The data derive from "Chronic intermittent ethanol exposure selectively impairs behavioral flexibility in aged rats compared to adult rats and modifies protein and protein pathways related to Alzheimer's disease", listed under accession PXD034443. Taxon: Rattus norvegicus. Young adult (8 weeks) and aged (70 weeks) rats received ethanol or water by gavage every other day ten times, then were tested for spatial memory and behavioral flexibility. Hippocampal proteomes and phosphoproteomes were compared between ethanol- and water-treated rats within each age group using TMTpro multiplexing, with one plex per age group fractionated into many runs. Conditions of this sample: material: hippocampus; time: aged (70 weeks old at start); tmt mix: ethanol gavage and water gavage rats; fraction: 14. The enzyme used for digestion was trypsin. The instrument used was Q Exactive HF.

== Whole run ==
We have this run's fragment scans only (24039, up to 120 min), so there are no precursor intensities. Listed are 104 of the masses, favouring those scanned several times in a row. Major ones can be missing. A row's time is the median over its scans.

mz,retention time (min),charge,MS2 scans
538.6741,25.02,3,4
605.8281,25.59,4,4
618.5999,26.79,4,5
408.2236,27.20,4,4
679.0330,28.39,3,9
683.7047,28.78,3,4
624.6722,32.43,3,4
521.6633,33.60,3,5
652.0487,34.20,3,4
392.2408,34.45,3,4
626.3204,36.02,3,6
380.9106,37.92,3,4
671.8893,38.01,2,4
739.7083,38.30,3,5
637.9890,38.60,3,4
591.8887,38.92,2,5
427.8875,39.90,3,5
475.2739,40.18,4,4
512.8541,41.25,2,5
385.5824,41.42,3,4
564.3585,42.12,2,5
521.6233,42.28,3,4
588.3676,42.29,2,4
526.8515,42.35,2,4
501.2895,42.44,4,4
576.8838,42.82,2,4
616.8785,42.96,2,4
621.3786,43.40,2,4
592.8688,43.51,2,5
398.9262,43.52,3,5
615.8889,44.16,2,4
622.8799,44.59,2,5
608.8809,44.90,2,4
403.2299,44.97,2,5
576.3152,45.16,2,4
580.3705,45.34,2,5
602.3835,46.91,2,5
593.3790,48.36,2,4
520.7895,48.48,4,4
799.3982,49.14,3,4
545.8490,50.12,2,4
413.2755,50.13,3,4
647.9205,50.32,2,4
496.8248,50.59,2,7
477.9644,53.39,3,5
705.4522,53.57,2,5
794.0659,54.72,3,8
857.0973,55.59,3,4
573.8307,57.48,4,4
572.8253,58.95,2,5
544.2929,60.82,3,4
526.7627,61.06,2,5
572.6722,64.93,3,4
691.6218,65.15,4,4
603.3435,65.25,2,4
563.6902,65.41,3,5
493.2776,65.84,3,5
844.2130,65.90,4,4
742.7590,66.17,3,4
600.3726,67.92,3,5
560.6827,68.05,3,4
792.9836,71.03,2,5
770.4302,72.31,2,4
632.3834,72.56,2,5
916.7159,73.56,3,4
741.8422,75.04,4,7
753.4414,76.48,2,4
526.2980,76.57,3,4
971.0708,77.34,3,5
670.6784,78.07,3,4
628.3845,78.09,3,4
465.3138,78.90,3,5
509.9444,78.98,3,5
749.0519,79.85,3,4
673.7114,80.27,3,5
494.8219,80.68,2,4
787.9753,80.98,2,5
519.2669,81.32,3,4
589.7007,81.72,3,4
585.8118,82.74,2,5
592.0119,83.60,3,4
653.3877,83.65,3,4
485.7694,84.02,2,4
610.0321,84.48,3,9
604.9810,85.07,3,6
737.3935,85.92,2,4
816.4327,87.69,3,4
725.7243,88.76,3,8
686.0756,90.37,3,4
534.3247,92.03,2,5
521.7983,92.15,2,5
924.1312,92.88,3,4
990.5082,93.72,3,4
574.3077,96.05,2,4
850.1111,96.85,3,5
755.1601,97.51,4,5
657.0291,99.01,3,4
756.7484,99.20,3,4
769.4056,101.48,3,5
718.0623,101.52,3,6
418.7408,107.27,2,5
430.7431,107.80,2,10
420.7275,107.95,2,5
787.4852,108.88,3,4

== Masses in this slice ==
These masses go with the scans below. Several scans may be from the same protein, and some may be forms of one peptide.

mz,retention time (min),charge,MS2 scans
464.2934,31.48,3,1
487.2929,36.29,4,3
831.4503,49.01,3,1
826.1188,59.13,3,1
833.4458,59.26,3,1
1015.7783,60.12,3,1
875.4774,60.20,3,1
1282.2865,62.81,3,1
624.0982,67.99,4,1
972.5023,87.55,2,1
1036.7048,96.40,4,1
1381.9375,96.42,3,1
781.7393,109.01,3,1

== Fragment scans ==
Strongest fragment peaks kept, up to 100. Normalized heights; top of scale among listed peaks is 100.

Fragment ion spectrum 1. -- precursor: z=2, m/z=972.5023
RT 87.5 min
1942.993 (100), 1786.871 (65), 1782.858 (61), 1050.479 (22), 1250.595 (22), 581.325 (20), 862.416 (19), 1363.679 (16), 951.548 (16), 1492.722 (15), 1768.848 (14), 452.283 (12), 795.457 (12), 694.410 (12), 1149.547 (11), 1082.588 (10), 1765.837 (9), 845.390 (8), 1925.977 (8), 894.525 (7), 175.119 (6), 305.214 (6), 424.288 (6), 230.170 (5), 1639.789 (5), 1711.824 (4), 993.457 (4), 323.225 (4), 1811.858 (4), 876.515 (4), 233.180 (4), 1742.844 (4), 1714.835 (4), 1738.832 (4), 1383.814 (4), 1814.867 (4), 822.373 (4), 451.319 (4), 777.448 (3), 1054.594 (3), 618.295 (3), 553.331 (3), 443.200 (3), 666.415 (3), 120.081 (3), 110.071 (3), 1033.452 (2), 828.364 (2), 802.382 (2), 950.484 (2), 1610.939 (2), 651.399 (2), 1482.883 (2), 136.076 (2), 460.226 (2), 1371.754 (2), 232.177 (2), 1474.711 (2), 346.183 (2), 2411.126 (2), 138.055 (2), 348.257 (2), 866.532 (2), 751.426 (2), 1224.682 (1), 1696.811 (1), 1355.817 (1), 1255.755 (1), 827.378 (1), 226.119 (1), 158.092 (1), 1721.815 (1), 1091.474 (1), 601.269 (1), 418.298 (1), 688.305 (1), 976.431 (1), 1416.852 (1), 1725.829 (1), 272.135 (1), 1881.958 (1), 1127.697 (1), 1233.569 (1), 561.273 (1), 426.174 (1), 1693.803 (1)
Ion assignments:
y1 +R	175.12
y3 +GN	346.18
y4 +N	460.23
y5 +T	561.27
y6 +G	618.30
y8 +PF	862.42
y9 +M	993.46
y10 +G	1050.48
y11 +V	1149.55
y12 +T	1250.60
y13 +I	1363.68
y14 +E	1492.72
b1 +[TMTpro]-F	452.28
b2 +E	581.33
b3 +I	694.41
b4 +T	795.46
b5 +V	894.53
b6 +G	951.55
b7 +M	1082.59
y1-17	158.09
y2-17	272.14
y4-17	443.20
y6-17	601.27
y8-17	845.39
y9-17	976.43
y10-17	1033.45
y12-17	1233.57
y14-18	1474.71
b4-18	777.45
b5-18	876.52
a1	424.29
a2	553.33
a3	666.42
a5	866.53
a7	1054.59
imm F	120.08
intact tag	305.21
Assignment: [TMTpro]-FEITVGMPFGTNGNR
Estimated probability: 99%
Other candidates: none close
Protein: Wolframin ER transmembrane glycoprotein (Wfs1, E9PT53)

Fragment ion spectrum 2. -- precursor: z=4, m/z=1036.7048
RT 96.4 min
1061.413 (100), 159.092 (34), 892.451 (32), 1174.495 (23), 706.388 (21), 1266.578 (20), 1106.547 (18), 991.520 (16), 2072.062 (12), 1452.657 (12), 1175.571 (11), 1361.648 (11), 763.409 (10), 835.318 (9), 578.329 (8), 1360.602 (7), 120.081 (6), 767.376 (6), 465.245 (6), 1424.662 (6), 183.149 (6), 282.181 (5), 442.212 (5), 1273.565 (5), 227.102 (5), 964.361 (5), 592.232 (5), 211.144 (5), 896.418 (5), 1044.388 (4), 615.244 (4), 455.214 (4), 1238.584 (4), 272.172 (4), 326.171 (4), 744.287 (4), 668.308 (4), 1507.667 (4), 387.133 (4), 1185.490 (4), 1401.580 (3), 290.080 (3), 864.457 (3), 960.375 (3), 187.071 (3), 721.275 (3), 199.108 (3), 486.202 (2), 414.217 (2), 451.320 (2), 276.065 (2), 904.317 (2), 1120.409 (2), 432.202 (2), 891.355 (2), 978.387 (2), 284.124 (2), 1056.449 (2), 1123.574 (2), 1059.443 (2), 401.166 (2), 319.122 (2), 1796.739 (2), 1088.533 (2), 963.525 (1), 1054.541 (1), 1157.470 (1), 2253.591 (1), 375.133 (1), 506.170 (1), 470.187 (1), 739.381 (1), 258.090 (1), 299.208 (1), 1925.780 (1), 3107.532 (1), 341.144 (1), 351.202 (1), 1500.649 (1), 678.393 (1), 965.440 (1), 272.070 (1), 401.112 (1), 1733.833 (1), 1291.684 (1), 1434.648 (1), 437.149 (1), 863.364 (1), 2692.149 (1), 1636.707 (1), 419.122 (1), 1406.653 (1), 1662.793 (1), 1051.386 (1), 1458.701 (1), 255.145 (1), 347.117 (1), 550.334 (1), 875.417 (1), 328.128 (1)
Ion assignments:
y2 +PR	272.17
y3 +C[Carbamidomethyl]	432.20
y4 +C[Carbamidomethyl]	592.23
y5 +E	721.28
y6 +N	835.32
y7 +E	964.36
y8 +P	1061.41
y9 +L	1174.50
y10 +V	1273.57
y11 +S	1360.60
y12 +F	1507.67
y13 +E	1636.71
y14 +C[Carbamidomethyl]	1796.74
y15 +E	1925.78
y22	2692.15
b1 +[TMTpro]-C[Carbamidomethyl]	465.25
b2 +L	578.33
b3 +Q	706.39
b4 +G	763.41
b5 +E	892.45
b6 +V	991.52
b7 +D	1106.55
b8 +C[Carbamidomethyl]	1266.58
b9 +W	1452.66
b11 +PL	1662.79
b12 +A	1733.83
y2-17	255.15
y8-17	1044.39
y9-17	1157.47
b5-17	875.42
b7-18	1088.53
b9-18	1434.65
a2	550.33
a3	678.39
a5	864.46
a6	963.53
a8	1238.58
a9	1424.66
internal-PL-28	183.15
internal-GE	187.07
internal-PE-28	199.11
internal-PL	211.14
internal-PE	227.10
internal-C[Carbamidomethyl]P	258.09
internal-EC[Carbamidomethyl]-18	272.07
internal-DC[Carbamidomethyl]	276.07
internal-PLA	282.18
internal-EC[Carbamidomethyl]	290.08
internal-C[Carbamidomethyl]W-28	319.12
internal-PEV	326.17
internal-PEN	341.14
internal-C[Carbamidomethyl]W	347.12
internal-VDC[Carbamidomethyl]	375.13
internal-C[Carbamidomethyl]PE	387.13
internal-EC[Carbamidomethyl]E-18	401.11
internal-GEVD	401.17
internal-EC[Carbamidomethyl]E	419.12
internal-C[Carbamidomethyl]EF	437.15
internal-PLAC[Carbamidomethyl]	442.21
internal-PEVE	455.21
internal-PENE	470.19
internal-C[Carbamidomethyl]PEV	486.20
internal-PEVEC[Carbamidomethyl]	615.24
internal-PLAC[Carbamidomethyl]PE	668.31
internal-PEVEC[Carbamidomethyl]E	744.29
imm F	120.08
imm W	159.09
Assignment: [TMTpro]-C[Carbamidomethyl]LQGEVDC[Carbamidomethyl]WPLAC[Carbamidomethyl]PEVEC[Carbamidomethyl]EFSVLPENEC[Carbamidomethyl]C[Carbamidomethyl]PR
Estimated probability: 99%
Other candidates: none close
Protein: Protein kinase C-binding protein NELL2 (Nell2, Q62918)

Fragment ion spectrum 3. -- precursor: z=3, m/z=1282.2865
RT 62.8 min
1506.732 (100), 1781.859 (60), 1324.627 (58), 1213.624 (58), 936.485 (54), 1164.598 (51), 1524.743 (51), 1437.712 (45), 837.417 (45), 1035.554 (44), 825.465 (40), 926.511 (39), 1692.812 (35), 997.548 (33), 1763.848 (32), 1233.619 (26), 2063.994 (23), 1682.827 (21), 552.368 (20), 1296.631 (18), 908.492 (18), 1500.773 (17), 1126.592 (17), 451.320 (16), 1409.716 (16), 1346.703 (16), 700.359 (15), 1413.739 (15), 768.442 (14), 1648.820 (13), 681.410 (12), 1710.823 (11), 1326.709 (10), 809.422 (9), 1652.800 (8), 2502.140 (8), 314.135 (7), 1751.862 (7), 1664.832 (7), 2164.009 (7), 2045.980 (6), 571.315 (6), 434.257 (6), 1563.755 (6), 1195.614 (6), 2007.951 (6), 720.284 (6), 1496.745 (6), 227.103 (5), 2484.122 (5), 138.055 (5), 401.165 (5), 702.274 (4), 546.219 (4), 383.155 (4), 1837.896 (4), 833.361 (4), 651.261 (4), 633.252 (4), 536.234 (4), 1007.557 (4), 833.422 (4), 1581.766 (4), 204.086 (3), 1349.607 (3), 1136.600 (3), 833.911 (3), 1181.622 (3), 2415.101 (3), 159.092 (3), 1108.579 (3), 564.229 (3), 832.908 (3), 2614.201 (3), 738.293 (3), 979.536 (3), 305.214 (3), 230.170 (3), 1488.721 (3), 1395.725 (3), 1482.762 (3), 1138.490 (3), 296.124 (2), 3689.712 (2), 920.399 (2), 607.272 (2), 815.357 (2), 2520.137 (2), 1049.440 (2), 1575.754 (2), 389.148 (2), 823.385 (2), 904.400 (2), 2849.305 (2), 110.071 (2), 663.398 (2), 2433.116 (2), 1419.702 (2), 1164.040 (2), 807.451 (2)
Ion assignments:
y1 +K[TMTpro]	451.32
y2 +T	552.37
y3 +E	681.41
y4 +S	768.44
y5 +G	825.47
y6 +T	926.51
y7 +A	997.55
y8 +E	1126.59
y9 +S	1213.62
y10 +I	1326.71
y11 +S	1413.74
y12 +S	1500.77
y15 +SSY	1837.90
y17 +PE	2063.99
b1 +[TMTpro]-E	434.26
b2 +H	571.32
b3 +E	700.36
b4 +H	837.42
b5 +V	936.49
b6 +V	1035.55
b7 +E	1164.60
b8 +C[Carbamidomethyl]	1324.63
b9 +I	1437.71
b10 +S	1524.74
b11 +W	1710.82
b12 +A	1781.86
b14 +PE	2007.95
y3-18	663.40
y5-18	807.45
y7-18	979.54
y8-18	1108.58
y9-18	1195.61
y11-18	1395.73
y12-18	1482.76
y17-18	2045.98
b9-18	1419.70
b10-18	1506.73
b11-18	1692.81
b12-18	1763.85
b16-18	2164.01
b17-18^2+	1164.04
b20-18	2614.20
a4	809.42
a5	908.49
a6	1007.56
a7	1136.60
a8	1296.63
a9	1409.72
a10	1496.75
a11	1682.83
internal-PE	227.10
internal-PES-18	296.12
internal-PES	314.14
internal-VEC[Carbamidomethyl]	389.15
internal-PESS	401.17
internal-PESSY	564.23
internal-PESSYS	651.26
imm H	110.07
imm W	159.09
intact tag	305.21
Assignment: [TMTpro]-EHEHVVEC[Carbamidomethyl]ISWAPESSYSSISEATGSETK[TMTpro]
Estimated probability: 99%
Other candidates: none close
Protein: Platelet-activating factor acetylhydrolase IB subunit alpha (Pafah1b1, P63004)

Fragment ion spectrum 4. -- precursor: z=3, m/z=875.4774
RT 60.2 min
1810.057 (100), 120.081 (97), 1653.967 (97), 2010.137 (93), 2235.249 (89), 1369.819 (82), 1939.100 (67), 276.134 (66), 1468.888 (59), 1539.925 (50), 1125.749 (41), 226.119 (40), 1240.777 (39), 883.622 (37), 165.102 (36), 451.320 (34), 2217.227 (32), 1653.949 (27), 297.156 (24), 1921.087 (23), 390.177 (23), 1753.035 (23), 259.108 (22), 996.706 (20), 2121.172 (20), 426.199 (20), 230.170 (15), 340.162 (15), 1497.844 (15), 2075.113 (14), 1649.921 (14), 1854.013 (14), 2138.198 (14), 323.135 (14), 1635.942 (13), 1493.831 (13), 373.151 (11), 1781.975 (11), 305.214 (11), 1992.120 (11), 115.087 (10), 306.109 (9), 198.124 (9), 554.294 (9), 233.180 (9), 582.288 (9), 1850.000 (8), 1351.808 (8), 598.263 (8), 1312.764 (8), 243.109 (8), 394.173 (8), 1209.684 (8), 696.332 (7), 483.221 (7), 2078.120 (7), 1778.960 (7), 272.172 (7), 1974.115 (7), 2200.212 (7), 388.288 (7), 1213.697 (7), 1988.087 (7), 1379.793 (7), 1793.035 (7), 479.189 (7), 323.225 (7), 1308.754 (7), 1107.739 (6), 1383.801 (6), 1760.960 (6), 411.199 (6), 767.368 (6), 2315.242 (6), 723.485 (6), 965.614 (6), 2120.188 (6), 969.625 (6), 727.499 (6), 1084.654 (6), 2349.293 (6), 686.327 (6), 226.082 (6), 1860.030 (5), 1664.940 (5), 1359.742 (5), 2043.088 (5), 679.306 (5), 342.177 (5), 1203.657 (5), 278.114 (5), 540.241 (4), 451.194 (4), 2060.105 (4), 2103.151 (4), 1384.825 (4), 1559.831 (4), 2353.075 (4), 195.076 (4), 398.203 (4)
Ion assignments:
y1 +K[TMTpro]	451.32
y2 +K[TMTpro]	883.62
y3 +I	996.71
y4 +E	1125.75
y5 +D	1240.78
y6 +E	1369.82
y7 +V	1468.89
y8 +A	1539.93
y9 +N	1653.97
y10 +V	1753.04
y11 +G	1810.06
y12 +E	1939.10
y13 +A	2010.14
y14 +Q	2138.20
y15 +P	2235.25
y16 +N	2349.29
b2 +FQ	276.13
b3 +N	390.18
b6 +PQA	686.33
y4-18	1107.74
y6-18	1351.81
y11-17	1793.04
y12-18	1921.09
y13-18	1992.12
y14-18	2120.19
y14-17	2121.17
y15-18	2217.23
b2-17	259.11
b3-17	373.15
b5-17	598.26
internal-PQ-28	198.12
internal-PQ	226.12
internal-QN	243.11
internal-PQA	297.16
internal-QNP	340.16
internal-GVNA	342.18
internal-NPQA	411.20
internal-PQAE	426.20
internal-PQAEG	483.22
internal-PQAEGV	582.29
imm F	120.08
intact tag	305.21
Assignment: FQNPQAEGVNAVEDEIK[TMTpro]K[TMTpro]
Estimated probability: 99%
Other candidates: none close
Protein: AP2-associated protein kinase 1 (Aak1, P0C1X8)

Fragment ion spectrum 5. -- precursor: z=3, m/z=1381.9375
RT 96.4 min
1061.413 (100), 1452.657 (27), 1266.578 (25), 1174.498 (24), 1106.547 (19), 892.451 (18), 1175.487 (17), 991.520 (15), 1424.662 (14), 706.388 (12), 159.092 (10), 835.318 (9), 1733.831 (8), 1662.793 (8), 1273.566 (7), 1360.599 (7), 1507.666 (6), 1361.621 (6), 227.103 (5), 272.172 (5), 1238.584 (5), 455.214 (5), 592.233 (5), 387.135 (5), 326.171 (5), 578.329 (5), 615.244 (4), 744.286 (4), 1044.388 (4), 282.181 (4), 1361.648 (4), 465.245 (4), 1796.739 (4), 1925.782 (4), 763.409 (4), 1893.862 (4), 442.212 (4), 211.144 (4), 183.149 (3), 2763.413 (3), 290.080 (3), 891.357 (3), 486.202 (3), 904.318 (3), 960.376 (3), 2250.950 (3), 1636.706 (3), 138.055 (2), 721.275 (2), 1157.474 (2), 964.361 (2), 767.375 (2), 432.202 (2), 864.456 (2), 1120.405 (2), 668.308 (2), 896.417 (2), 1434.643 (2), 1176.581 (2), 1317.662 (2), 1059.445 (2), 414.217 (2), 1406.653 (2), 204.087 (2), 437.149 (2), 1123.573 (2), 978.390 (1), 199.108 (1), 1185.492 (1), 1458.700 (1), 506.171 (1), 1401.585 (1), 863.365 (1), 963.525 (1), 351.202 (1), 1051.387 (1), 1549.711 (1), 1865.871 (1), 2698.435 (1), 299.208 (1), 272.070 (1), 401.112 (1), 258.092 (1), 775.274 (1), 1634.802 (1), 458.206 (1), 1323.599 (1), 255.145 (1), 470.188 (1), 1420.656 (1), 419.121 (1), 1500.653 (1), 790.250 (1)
The same neutral mass as scan 2, in a different charge state and at about the same time. Recurring here: scan 2's y8, y9, y10, y11, y12, y13, y14 and y15.
Ion assignments:
y2 +PR	272.17
y3 +C[Carbamidomethyl]	432.20
y4 +C[Carbamidomethyl]	592.23
y5 +E	721.28
y6 +N	835.32
y7 +E	964.36
y8 +P	1061.41
y9 +L	1174.50
y10 +V	1273.57
y11 +S	1360.60
y12 +F	1507.67
y13 +E	1636.71
y14 +C[Carbamidomethyl]	1796.74
y15 +E	1925.78
y18 +PEV	2250.95
b1 +[TMTpro]-C[Carbamidomethyl]	465.25
b2 +L	578.33
b3 +Q	706.39
b4 +G	763.41
b5 +E	892.45
b6 +V	991.52
b7 +D	1106.55
b8 +C[Carbamidomethyl]	1266.58
b9 +W	1452.66
b10 +P	1549.71
b11 +L	1662.79
b12 +A	1733.83
b13 +C[Carbamidomethyl]	1893.86
y2-17	255.15
y8-17	1044.39
y9-17	1157.47
b9-18	1434.64
a5	864.46
a6	963.53
a8	1238.58
a9	1424.66
a11	1634.80
a13	1865.87
internal-PL-28	183.15
internal-PE-28	199.11
internal-PL	211.14
internal-PE	227.10
internal-C[Carbamidomethyl]P	258.09
internal-EC[Carbamidomethyl]-18	272.07
internal-PLA	282.18
internal-EC[Carbamidomethyl]	290.08
internal-PEV	326.17
internal-C[Carbamidomethyl]PE	387.14
internal-EC[Carbamidomethyl]E-18	401.11
internal-EC[Carbamidomethyl]E	419.12
internal-C[Carbamidomethyl]EF	437.15
internal-PLAC[Carbamidomethyl]	442.21
internal-PEVE	455.21
internal-PENE	470.19
internal-C[Carbamidomethyl]PEV	486.20
internal-PEVEC[Carbamidomethyl]	615.24
internal-PLAC[Carbamidomethyl]PE	668.31
internal-PEVEC[Carbamidomethyl]E	744.29
internal-PENEC[Carbamidomethyl]C[Carbamidomethyl]	790.25
imm W	159.09
Assignment: [TMTpro]-C[Carbamidomethyl]LQGEVDC[Carbamidomethyl]WPLAC[Carbamidomethyl]PEVEC[Carbamidomethyl]EFSVLPENEC[Carbamidomethyl]C[Carbamidomethyl]PR
Estimated probability: 99%
Other candidates: none close
Protein: Protein kinase C-binding protein NELL2 (Nell2, Q62918)

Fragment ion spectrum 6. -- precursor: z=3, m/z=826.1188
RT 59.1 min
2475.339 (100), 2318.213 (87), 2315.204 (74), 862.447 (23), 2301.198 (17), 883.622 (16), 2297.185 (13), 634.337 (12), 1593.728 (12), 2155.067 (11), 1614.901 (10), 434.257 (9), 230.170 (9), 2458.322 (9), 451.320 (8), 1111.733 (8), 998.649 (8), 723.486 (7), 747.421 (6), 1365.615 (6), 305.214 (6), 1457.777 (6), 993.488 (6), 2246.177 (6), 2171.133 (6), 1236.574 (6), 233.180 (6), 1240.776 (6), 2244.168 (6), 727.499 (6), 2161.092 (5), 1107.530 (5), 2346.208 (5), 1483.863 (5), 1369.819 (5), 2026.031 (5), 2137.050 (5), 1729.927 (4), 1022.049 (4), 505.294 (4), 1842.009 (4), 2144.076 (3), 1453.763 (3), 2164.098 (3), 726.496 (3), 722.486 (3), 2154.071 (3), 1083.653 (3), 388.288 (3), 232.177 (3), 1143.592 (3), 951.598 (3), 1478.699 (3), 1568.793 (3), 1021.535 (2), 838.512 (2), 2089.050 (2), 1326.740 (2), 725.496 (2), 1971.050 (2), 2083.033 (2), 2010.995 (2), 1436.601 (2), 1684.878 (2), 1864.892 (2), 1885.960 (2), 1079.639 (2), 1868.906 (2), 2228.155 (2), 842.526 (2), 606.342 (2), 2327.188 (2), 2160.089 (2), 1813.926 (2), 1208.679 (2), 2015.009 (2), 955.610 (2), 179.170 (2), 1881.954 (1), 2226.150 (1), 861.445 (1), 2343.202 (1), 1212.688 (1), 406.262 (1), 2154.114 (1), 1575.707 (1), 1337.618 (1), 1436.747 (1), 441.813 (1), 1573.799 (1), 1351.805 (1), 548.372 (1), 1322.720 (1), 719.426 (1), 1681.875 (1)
Ion assignments:
y1 +K[TMTpro]	451.32
y2 +K[TMTpro]	883.62
y3 +D	998.65
y4 +L	1111.73
y5 +E	1240.78
y6 +E	1369.82
y7 +N	1483.86
y8 +M	1614.90
y9 +D	1729.93
y12^2+ +AEL	1022.05
b1 +[TMTpro]-E	434.26
b2 +A	505.29
b3 +E	634.34
b4 +L	747.42
b5 +D	862.45
b6 +M	993.49
b7 +N	1107.53
b8 +E	1236.57
b9 +E	1365.62
b10 +L	1478.70
b11 +D	1593.73
b12 +K[TMTpro]	2026.03
y6-18	1351.81
b11-18	1575.71
a1	406.26
a3	606.34
a4	719.43
a9	1337.62
intact tag	305.21
Assignment: [TMTpro]-EAELDMNEELDK[TMTpro]K[TMTpro]
Estimated probability: 99%
Other candidates: none close
Protein: Platelet-activating factor acetylhydrolase IB subunit alpha (Pafah1b1, P63004)

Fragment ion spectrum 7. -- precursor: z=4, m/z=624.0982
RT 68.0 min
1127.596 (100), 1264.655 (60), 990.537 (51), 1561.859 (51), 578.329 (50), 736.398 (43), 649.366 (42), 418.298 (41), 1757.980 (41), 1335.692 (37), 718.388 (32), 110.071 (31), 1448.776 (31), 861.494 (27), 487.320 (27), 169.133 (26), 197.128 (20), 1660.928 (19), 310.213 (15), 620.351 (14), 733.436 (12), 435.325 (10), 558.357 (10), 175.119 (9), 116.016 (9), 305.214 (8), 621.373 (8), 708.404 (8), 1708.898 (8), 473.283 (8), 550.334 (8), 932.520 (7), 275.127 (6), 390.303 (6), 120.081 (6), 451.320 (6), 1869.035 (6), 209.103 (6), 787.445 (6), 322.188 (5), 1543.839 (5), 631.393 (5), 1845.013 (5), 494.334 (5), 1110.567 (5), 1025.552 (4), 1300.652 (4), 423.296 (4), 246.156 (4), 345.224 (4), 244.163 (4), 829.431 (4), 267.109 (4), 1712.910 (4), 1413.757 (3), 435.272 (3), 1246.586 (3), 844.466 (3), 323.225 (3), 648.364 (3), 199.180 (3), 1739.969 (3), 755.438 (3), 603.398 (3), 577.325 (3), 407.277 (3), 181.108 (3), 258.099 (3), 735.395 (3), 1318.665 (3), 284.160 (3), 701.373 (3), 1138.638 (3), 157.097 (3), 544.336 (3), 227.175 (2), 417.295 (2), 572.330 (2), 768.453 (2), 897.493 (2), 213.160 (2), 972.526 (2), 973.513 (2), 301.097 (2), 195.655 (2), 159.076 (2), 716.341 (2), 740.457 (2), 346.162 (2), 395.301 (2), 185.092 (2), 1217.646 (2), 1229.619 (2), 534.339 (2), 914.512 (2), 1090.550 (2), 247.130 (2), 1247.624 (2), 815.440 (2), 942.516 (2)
Ion assignments:
y1 +R	175.12
y2 +A	246.16
y3 +V	345.22
y4 +Q	473.28
y5 +F	620.35
y6 +L	733.44
y7 +Q	861.49
y8 +E	990.54
y9 +H	1127.60
y10 +H	1264.66
y11 +A	1335.69
y12 +L	1448.78
y13 +L	1561.86
y14 +V	1660.93
y15 +P	1757.98
y16 +S	1845.01
b1 +[TMTpro]-L	418.30
b2 +C[Carbamidomethyl]	578.33
b3 +A	649.37
b4 +S	736.40
b6 +PV	932.52
y7-17	844.47
y8-18	972.53
y8-17	973.51
y9-17	1110.57
y10-17	1247.62
y11-17	1318.67
y13-18	1543.84
y15-18	1739.97
b4-18	718.39
b5-18	815.44
b6-18	914.51
a1	390.30
a2	550.33
a3	621.37
a4	708.40
internal-SP-28	157.10
internal-AS	159.08
internal-PV-28	169.13
internal-AH-28	181.11
internal-SP	185.09
internal-PV	197.13
internal-LL-28	199.18
internal-AH	209.10
internal-VL	213.16
internal-LL	227.18
internal-HH-28	247.13
internal-HE	267.11
internal-HH	275.13
internal-SPV	284.16
internal-PVL	310.21
internal-LAH	322.19
internal-AHH	346.16
internal-PVLL	423.30
internal-LLAH	435.27
internal-PVLLA	494.33
internal-PVLLAH	631.39
imm H	110.07
imm F	120.08
intact tag	305.21
Assignment: [TMTpro]-LC[Carbamidomethyl]ASPVLLAHHEQLFQVAR
Estimated probability: 99%
Other candidates: none close
Protein: Proline dehydrogenase (Prodh, F1MAR6)

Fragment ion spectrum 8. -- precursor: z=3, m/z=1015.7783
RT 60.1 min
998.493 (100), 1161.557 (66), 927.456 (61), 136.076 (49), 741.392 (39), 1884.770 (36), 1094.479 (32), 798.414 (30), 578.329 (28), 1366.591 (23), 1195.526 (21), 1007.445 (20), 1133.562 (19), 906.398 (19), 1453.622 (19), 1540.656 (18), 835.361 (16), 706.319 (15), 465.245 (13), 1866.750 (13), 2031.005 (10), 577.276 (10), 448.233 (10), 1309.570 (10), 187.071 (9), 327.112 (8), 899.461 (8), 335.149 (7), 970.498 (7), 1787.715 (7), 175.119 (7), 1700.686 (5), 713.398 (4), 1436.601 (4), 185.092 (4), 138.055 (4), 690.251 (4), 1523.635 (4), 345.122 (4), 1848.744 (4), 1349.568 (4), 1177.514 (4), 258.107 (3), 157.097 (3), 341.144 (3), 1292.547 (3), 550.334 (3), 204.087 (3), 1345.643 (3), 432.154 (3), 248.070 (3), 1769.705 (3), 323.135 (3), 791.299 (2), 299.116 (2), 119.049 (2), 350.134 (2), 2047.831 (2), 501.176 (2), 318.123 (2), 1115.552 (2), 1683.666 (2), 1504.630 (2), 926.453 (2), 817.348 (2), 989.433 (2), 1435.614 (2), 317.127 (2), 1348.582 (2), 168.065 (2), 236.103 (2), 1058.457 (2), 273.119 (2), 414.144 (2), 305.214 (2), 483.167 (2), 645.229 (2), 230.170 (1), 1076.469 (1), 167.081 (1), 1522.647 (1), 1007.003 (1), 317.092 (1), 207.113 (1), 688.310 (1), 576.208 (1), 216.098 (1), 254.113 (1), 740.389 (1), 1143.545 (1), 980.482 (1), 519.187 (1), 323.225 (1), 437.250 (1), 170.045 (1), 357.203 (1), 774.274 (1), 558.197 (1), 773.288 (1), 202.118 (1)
Ion assignments:
y1 +R	175.12
y2 +C[Carbamidomethyl]	335.15
y3 +L	448.23
y4 +E	577.28
y5 +E	706.32
y6 +E	835.36
y7 +A	906.40
y8 +T	1007.45
y9 +S	1094.48
y10 +T	1195.53
y11 +N	1309.57
y12 +G	1366.59
y13 +S	1453.62
y14 +S	1540.66
y15 +C[Carbamidomethyl]	1700.69
y16 +S	1787.72
y17 +P	1884.77
y18 +Y	2047.83
b1 +[TMTpro]-C[Carbamidomethyl]	465.25
b2 +L	578.33
b3 +Y	741.39
b4 +G	798.41
b5 +E	927.46
b6 +A	998.49
b7 +Y	1161.56
b9 +PS	1345.64
y2-17	318.12
y5-18	688.31
y6-18	817.35
y8-18	989.43
y9-18	1076.47
y10-18	1177.51
y11-17	1292.55
y12-18	1348.58
y12-17	1349.57
y13-18	1435.61
y13-17	1436.60
y14-18	1522.65
y14-17	1523.64
y15-17	1683.67
y16-18	1769.71
y17-18	1866.75
b6-18	980.48
b7-18	1143.55
a1	437.25
a2	550.33
a3	713.40
a5	899.46
a6	970.50
a7	1133.56
internal-PS-28	157.10
internal-PS-18	167.08
internal-PS	185.09
internal-GE	187.07
internal-NT	216.10
internal-SC[Carbamidomethyl]	248.07
internal-GEA	258.11
internal-GNT	273.12
internal-PSC[Carbamidomethyl]-18	327.11
internal-PSC[Carbamidomethyl]	345.12
internal-YGE	350.13
internal-PSC[Carbamidomethyl]S	432.15
internal-PSC[Carbamidomethyl]SS	519.19
internal-PSC[Carbamidomethyl]SSG	576.21
imm Y	136.08
intact tag	305.21
Assignment: [TMTpro]-C[Carbamidomethyl]LYGEAYPSC[Carbamidomethyl]SSGNTSTAEEELC[Carbamidomethyl]R
Estimated probability: 99%
Other candidates: none close
Protein: Wolframin ER transmembrane glycoprotein (Wfs1, E9PT53)

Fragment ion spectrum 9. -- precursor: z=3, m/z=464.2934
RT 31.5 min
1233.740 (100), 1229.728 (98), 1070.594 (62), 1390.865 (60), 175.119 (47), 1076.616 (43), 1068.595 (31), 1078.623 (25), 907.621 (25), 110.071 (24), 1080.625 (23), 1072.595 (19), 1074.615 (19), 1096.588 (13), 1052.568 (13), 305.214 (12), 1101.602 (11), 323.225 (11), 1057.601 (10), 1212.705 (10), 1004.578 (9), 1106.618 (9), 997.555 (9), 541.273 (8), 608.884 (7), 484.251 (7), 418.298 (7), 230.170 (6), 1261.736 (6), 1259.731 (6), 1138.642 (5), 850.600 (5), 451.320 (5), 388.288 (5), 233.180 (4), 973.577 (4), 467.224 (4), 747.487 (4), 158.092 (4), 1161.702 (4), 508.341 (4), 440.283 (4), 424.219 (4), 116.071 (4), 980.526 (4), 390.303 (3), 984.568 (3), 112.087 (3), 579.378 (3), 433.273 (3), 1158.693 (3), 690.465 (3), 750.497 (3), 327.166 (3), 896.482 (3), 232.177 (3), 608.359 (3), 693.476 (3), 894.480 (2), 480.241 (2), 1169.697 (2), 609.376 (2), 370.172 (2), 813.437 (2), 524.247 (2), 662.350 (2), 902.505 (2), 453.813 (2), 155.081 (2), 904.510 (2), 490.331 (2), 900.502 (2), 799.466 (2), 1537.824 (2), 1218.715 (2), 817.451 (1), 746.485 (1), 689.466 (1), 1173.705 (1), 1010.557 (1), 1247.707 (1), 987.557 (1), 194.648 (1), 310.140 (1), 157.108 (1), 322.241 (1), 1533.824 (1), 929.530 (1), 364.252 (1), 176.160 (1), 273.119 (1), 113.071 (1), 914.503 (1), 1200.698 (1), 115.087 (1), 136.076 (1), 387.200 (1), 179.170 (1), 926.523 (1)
Ion assignments:
y1 +R	175.12
y3 +PD	387.20
y4 +P	484.25
y5 +G	541.27
y6 +K[TMTpro]	973.58
b1 +[TMTpro]-L	418.30
b2 +K[TMTpro]	850.60
b3 +G	907.62
b6^2+ +PPD	608.88
y1-18	157.11
y1-17	158.09
y2-17	273.12
y3-17	370.17
y4-17	467.22
y5-17	524.25
a1	390.30
parent	1390.87
imm R-17	112.09
intact tag	305.21
Assignment: [TMTpro]-LK[TMTpro]GPPDR
Estimated probability: 90%
Other candidates: none close
Protein: Plexin-D1 (Plxnd1, D4AA77)

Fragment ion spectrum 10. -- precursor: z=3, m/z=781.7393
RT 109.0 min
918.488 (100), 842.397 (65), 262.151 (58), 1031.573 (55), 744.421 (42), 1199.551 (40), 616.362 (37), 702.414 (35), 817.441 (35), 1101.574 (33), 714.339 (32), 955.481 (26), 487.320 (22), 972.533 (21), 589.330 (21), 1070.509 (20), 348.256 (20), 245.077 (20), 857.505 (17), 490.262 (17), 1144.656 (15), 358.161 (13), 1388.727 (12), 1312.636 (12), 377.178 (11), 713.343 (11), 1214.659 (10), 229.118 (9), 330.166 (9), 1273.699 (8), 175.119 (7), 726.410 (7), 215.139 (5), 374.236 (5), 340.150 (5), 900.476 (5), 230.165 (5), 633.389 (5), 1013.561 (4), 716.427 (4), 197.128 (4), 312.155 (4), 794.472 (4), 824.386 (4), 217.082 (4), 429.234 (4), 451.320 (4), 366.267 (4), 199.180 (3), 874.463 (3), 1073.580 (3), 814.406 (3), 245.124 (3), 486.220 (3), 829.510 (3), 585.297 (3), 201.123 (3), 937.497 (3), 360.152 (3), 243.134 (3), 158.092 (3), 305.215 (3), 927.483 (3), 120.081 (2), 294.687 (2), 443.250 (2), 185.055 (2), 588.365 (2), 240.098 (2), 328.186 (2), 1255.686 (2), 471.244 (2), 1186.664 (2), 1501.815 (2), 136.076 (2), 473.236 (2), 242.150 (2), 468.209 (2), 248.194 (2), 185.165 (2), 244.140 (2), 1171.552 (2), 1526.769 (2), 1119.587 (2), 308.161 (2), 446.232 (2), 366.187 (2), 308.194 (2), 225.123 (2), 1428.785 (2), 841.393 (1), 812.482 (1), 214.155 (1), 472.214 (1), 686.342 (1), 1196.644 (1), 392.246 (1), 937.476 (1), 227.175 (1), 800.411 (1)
Ion assignments:
y1 +R	175.12
y2 +S	262.15
y3 +D	377.18
y4 +I	490.26
y5 +V	589.33
y6 +L	702.41
y7 +D	817.44
y8 +T	918.49
y9 +I	1031.57
y10 +L	1144.66
y11 +E	1273.70
y12 +D	1388.73
y13 +L	1501.82
b1 +[TMTpro]-S[Phospho]	472.21
b2 +L	585.30
b3 +E	714.34
b4 +Q	842.40
b5 +L	955.48
b6 +D	1070.51
b7 +E	1199.55
b8 +L	1312.64
b10 +IT	1526.77
y1-17	158.09
y2-18	244.14
y2-17	245.12
y3-17	360.15
y4-17	473.24
y7-17	800.41
y8-18	900.48
y9-18	1013.56
y11-18	1255.69
b2-98	487.32
b3-98	616.36
b4-98	744.42
b4-18	824.39
b5-98	857.51
b5-18	937.48
b6-98	972.53
b7-98	1101.57
b8-98	1214.66
b10-98	1428.79
a3	686.34
a4	814.41
a5	927.48
a7	1171.55
internal-IT-18	197.13
internal-LI-28	199.18
internal-LD-28	201.12
internal-QL-28	214.16
internal-IT	215.14
internal-TD	217.08
internal-LE-18	225.12
internal-LI	227.18
internal-LD	229.12
internal-QL	242.15
internal-LE	243.13
internal-DE	245.08
internal-ITD-18	312.16
internal-DLV	328.19
internal-ITD	330.17
internal-LDE-18	340.15
internal-LDE	358.16
internal-TDLV	429.23
internal-LITD	443.25
internal-LDEL	471.24
internal-EQLD	486.22
intact tag	305.22
Assignment: [TMTpro]-S[Phospho]LEQLDELITDLVIDSR
Estimated probability: 95%
Other candidates: none close
Protein: Apical junction component 1 homolog (Ajm1, D3ZTF0)

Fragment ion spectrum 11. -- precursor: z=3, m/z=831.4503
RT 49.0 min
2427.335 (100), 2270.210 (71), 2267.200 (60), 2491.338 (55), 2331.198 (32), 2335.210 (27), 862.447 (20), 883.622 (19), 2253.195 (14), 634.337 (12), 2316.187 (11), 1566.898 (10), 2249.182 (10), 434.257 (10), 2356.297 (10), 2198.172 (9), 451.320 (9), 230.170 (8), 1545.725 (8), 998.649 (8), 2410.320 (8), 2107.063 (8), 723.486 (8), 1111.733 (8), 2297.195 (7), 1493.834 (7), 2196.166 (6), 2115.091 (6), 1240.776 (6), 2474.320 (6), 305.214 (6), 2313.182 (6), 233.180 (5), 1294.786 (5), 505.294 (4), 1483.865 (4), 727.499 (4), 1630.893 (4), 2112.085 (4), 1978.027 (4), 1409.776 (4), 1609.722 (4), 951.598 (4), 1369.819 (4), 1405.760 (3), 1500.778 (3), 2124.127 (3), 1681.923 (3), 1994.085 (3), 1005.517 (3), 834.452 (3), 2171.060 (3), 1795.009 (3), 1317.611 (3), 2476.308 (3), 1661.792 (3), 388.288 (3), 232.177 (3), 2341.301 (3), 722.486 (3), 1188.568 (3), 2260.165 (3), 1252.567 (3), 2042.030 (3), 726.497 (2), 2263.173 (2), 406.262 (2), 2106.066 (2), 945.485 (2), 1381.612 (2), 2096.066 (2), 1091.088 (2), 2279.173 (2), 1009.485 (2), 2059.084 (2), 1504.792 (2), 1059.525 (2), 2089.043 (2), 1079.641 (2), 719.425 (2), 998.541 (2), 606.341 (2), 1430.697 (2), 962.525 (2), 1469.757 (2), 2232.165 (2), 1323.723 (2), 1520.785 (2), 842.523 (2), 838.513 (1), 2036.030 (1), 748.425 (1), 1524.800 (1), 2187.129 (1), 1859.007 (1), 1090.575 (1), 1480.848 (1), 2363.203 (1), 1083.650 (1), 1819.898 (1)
Compared with scan 6, this peptide measures about 15.99 Da heavier. Recurring here: scan 6's b5, y1, y2, y3, y4, y5, y6 and y7. Moved by the same mass: scan 6's b6 to 1009.49, b8 to 1252.57, b9 to 1381.61, b11 to 1609.72, b12 to 2042.03.
Ion assignments:
y1 +K[TMTpro]	451.32
y2 +K[TMTpro]	883.62
y3 +D	998.65
y4 +L	1111.73
y5 +E	1240.78
y6 +E	1369.82
y7 +N	1483.87
y8 +M[Oxidation]	1630.89
y10 +LD	1859.01
y12 +AE	2059.08
b1 +[TMTpro]-E	434.26
b2 +A	505.29
b3 +E	634.34
b5 +LD	862.45
b6 +M[Oxidation]	1009.49
b8 +NE	1252.57
b9 +E	1381.61
b11 +LD	1609.72
b12 +K[TMTpro]	2042.03
y8-64	1566.90
y9-64	1681.92
y10-64	1795.01
b6-64	945.49
b7-64	1059.53
b8-64	1188.57
b9-64	1317.61
b10-64	1430.70
b11-64	1545.73
b12-64	1978.03
a1	406.26
a3	606.34
a5	834.45
intact tag	305.21
Assignment: [TMTpro]-EAELDM[Oxidation]NEELDK[TMTpro]K[TMTpro]
Estimated probability: 99%
Other candidates: none close
Protein: Platelet-activating factor acetylhydrolase IB subunit alpha (Pafah1b1, P63004)

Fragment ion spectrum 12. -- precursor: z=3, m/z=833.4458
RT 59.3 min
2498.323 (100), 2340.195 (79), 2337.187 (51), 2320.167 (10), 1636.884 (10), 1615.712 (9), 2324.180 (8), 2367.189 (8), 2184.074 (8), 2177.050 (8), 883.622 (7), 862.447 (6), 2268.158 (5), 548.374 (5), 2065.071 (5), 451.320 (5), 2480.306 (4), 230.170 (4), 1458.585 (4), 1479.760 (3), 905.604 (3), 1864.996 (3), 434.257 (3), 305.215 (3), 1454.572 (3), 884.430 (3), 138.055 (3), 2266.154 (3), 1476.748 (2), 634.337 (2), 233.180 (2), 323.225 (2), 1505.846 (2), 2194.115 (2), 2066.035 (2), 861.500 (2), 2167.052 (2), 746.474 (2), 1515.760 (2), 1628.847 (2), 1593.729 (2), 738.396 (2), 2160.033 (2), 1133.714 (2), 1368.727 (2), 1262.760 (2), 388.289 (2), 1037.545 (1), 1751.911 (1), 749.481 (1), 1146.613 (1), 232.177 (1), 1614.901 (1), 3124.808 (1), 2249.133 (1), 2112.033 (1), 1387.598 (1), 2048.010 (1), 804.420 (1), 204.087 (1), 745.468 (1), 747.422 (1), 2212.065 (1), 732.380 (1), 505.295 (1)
Ion assignments:
y1 +K[TMTpro]	451.32
y2 +K[TMTpro]	883.62
y4 +LD[Cation:Na]	1133.71
y5 +E	1262.76
y7 +NE	1505.85
y8 +M	1636.88
y9 +D	1751.91
y10 +L	1865.00
y12 +AE	2065.07
b1 +[TMTpro]-E	434.26
b2 +A	505.30
b3 +E	634.34
b4 +L	747.42
b5 +D	862.45
b11	1615.71
b12 +K[TMTpro]	2048.01
parent	2498.32
intact tag	305.22
Assignment: [TMTpro]-EAELDMNEELDK[TMTpro]K[TMTpro] and a sodium ion in place of a proton (+21.982 Da), position not fixed by the fragments
Estimated probability: 40%
Other candidates: none close
Protein: Platelet-activating factor acetylhydrolase IB subunit alpha (Pafah1b1, P63004), if the peptide is right

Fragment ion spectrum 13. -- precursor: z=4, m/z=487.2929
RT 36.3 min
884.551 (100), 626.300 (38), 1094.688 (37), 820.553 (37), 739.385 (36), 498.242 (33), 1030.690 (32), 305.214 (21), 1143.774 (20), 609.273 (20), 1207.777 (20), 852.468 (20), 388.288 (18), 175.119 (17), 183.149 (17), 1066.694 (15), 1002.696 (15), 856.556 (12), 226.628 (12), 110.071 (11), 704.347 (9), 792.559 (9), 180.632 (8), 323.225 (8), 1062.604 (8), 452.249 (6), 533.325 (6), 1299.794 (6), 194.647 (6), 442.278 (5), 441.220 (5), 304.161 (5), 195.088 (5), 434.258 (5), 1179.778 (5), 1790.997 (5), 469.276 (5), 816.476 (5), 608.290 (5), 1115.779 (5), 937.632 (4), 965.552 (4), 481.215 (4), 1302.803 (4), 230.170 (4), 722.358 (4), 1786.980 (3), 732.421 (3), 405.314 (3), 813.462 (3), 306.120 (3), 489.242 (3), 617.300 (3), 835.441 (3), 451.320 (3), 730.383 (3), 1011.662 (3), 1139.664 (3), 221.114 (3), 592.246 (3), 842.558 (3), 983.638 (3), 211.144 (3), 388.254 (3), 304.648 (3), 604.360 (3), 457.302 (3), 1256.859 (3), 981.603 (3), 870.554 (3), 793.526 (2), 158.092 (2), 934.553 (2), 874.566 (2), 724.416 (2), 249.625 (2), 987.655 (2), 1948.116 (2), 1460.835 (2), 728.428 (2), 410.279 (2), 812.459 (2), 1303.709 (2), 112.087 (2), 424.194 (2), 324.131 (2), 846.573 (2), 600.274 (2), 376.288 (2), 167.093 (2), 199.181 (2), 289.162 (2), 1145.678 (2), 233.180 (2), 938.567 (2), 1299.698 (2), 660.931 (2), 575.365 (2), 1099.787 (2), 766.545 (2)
Ion assignments:
y1 +R	175.12
y2 +E	304.16
y3 +H	441.22
y3^2+	221.11
y4 +G	498.24
y4^2+	249.63
y5 +Q	626.30
y6 +L	739.39
y7 +L	852.47
y8 +I	965.55
y9 +P	1062.60
b1 +[TMTpro]-M[Oxidation]	452.25
b2 +K[TMTpro]	884.55
b3 +P	981.60
b4 +I	1094.69
b5 +L	1207.78
b6^2+ +L	660.93
y1-17	158.09
y3-17	424.19
y4-17	481.22
y5-18	608.29
y5-17	609.27
y5-18^2+	304.65
y6-17	722.36
y7-17	835.44
b2-64	820.55
b4-64	1030.69
b5-64	1143.77
b6-64	1256.86
a2	856.56
a4	1066.69
a5	1179.78
internal-GH-28	167.09
internal-PI-28	183.15
internal-GH	195.09
internal-PI	211.14
internal-GHE-18	306.12
internal-GHE	324.13
imm H	110.07
imm R-17	112.09
intact tag	305.21
Assignment: [TMTpro]-M[Oxidation]K[TMTpro]PILLQGHER
Estimated probability: 99%
Other candidates: none close
Protein: Eukaryotic translation initiation factor 3 subunit I (Eif3i, B0BNA7)

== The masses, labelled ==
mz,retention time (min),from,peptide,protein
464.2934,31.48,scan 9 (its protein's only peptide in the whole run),[TMTpro]-LK[TMTpro]GPPDR,Plxnd1 (rests on one peptide)
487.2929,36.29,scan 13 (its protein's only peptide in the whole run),[TMTpro]-M[Oxidation]K[TMTpro]PILLQGHER,Eif3i (rests on one peptide)
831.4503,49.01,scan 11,[TMTpro]-EAELDM[Oxidation]NEELDK[TMTpro]K[TMTpro],Pafah1b1
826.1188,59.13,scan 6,[TMTpro]-EAELDMNEELDK[TMTpro]K[TMTpro],Pafah1b1
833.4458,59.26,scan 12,"[TMTpro]-EAELDMNEELDK[TMTpro]K[TMTpro] and a sodium ion in place of a proton (+21.982 Da), position not fixed by the fragments (only a guess)","Pafah1b1, if the peptide is right"
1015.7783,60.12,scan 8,[TMTpro]-C[Carbamidomethyl]LYGEAYPSC[Carbamidomethyl]SSGNTSTAEEELC[Carbamidomethyl]R,Wfs1
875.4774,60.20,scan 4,FQNPQAEGVNAVEDEIK[TMTpro]K[TMTpro],Aak1
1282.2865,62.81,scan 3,[TMTpro]-EHEHVVEC[Carbamidomethyl]ISWAPESSYSSISEATGSETK[TMTpro],Pafah1b1
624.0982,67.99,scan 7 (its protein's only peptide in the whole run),[TMTpro]-LC[Carbamidomethyl]ASPVLLAHHEQLFQVAR,Prodh (rests on one peptide)
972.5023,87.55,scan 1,[TMTpro]-FEITVGMPFGTNGNR,Wfs1
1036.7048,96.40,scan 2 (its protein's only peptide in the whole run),[TMTpro]-C[Carbamidomethyl]LQGEVDC[Carbamidomethyl]WPLAC[Carbamidomethyl]PEVEC[Carbamidomethyl]EFSVLPENEC[Carbamidomethyl]C[Carbamidomethyl]PR,Nell2 (rests on one peptide)
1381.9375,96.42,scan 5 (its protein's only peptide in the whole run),[TMTpro]-C[Carbamidomethyl]LQGEVDC[Carbamidomethyl]WPLAC[Carbamidomethyl]PEVEC[Carbamidomethyl]EFSVLPENEC[Carbamidomethyl]C[Carbamidomethyl]PR,Nell2 (rests on one peptide)
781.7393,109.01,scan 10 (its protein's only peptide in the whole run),[TMTpro]-S[Phospho]LEQLDELITDLVIDSR,Ajm1 (rests on one peptide)

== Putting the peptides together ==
- Scans 1 and 8: 2 peptides of Wolframin ER transmembrane glycoprotein (Wfs1, E9PT53). These scans cover residues 788-811 and 830-844 of its 943 residues.
- Scans 3, 6 and 11: 2 peptides of Platelet-activating factor acetylhydrolase IB subunit alpha (Pafah1b1, P63004). These scans cover residues 34-46 and 274-302 of its 410 residues. Scan 12 may belong here too.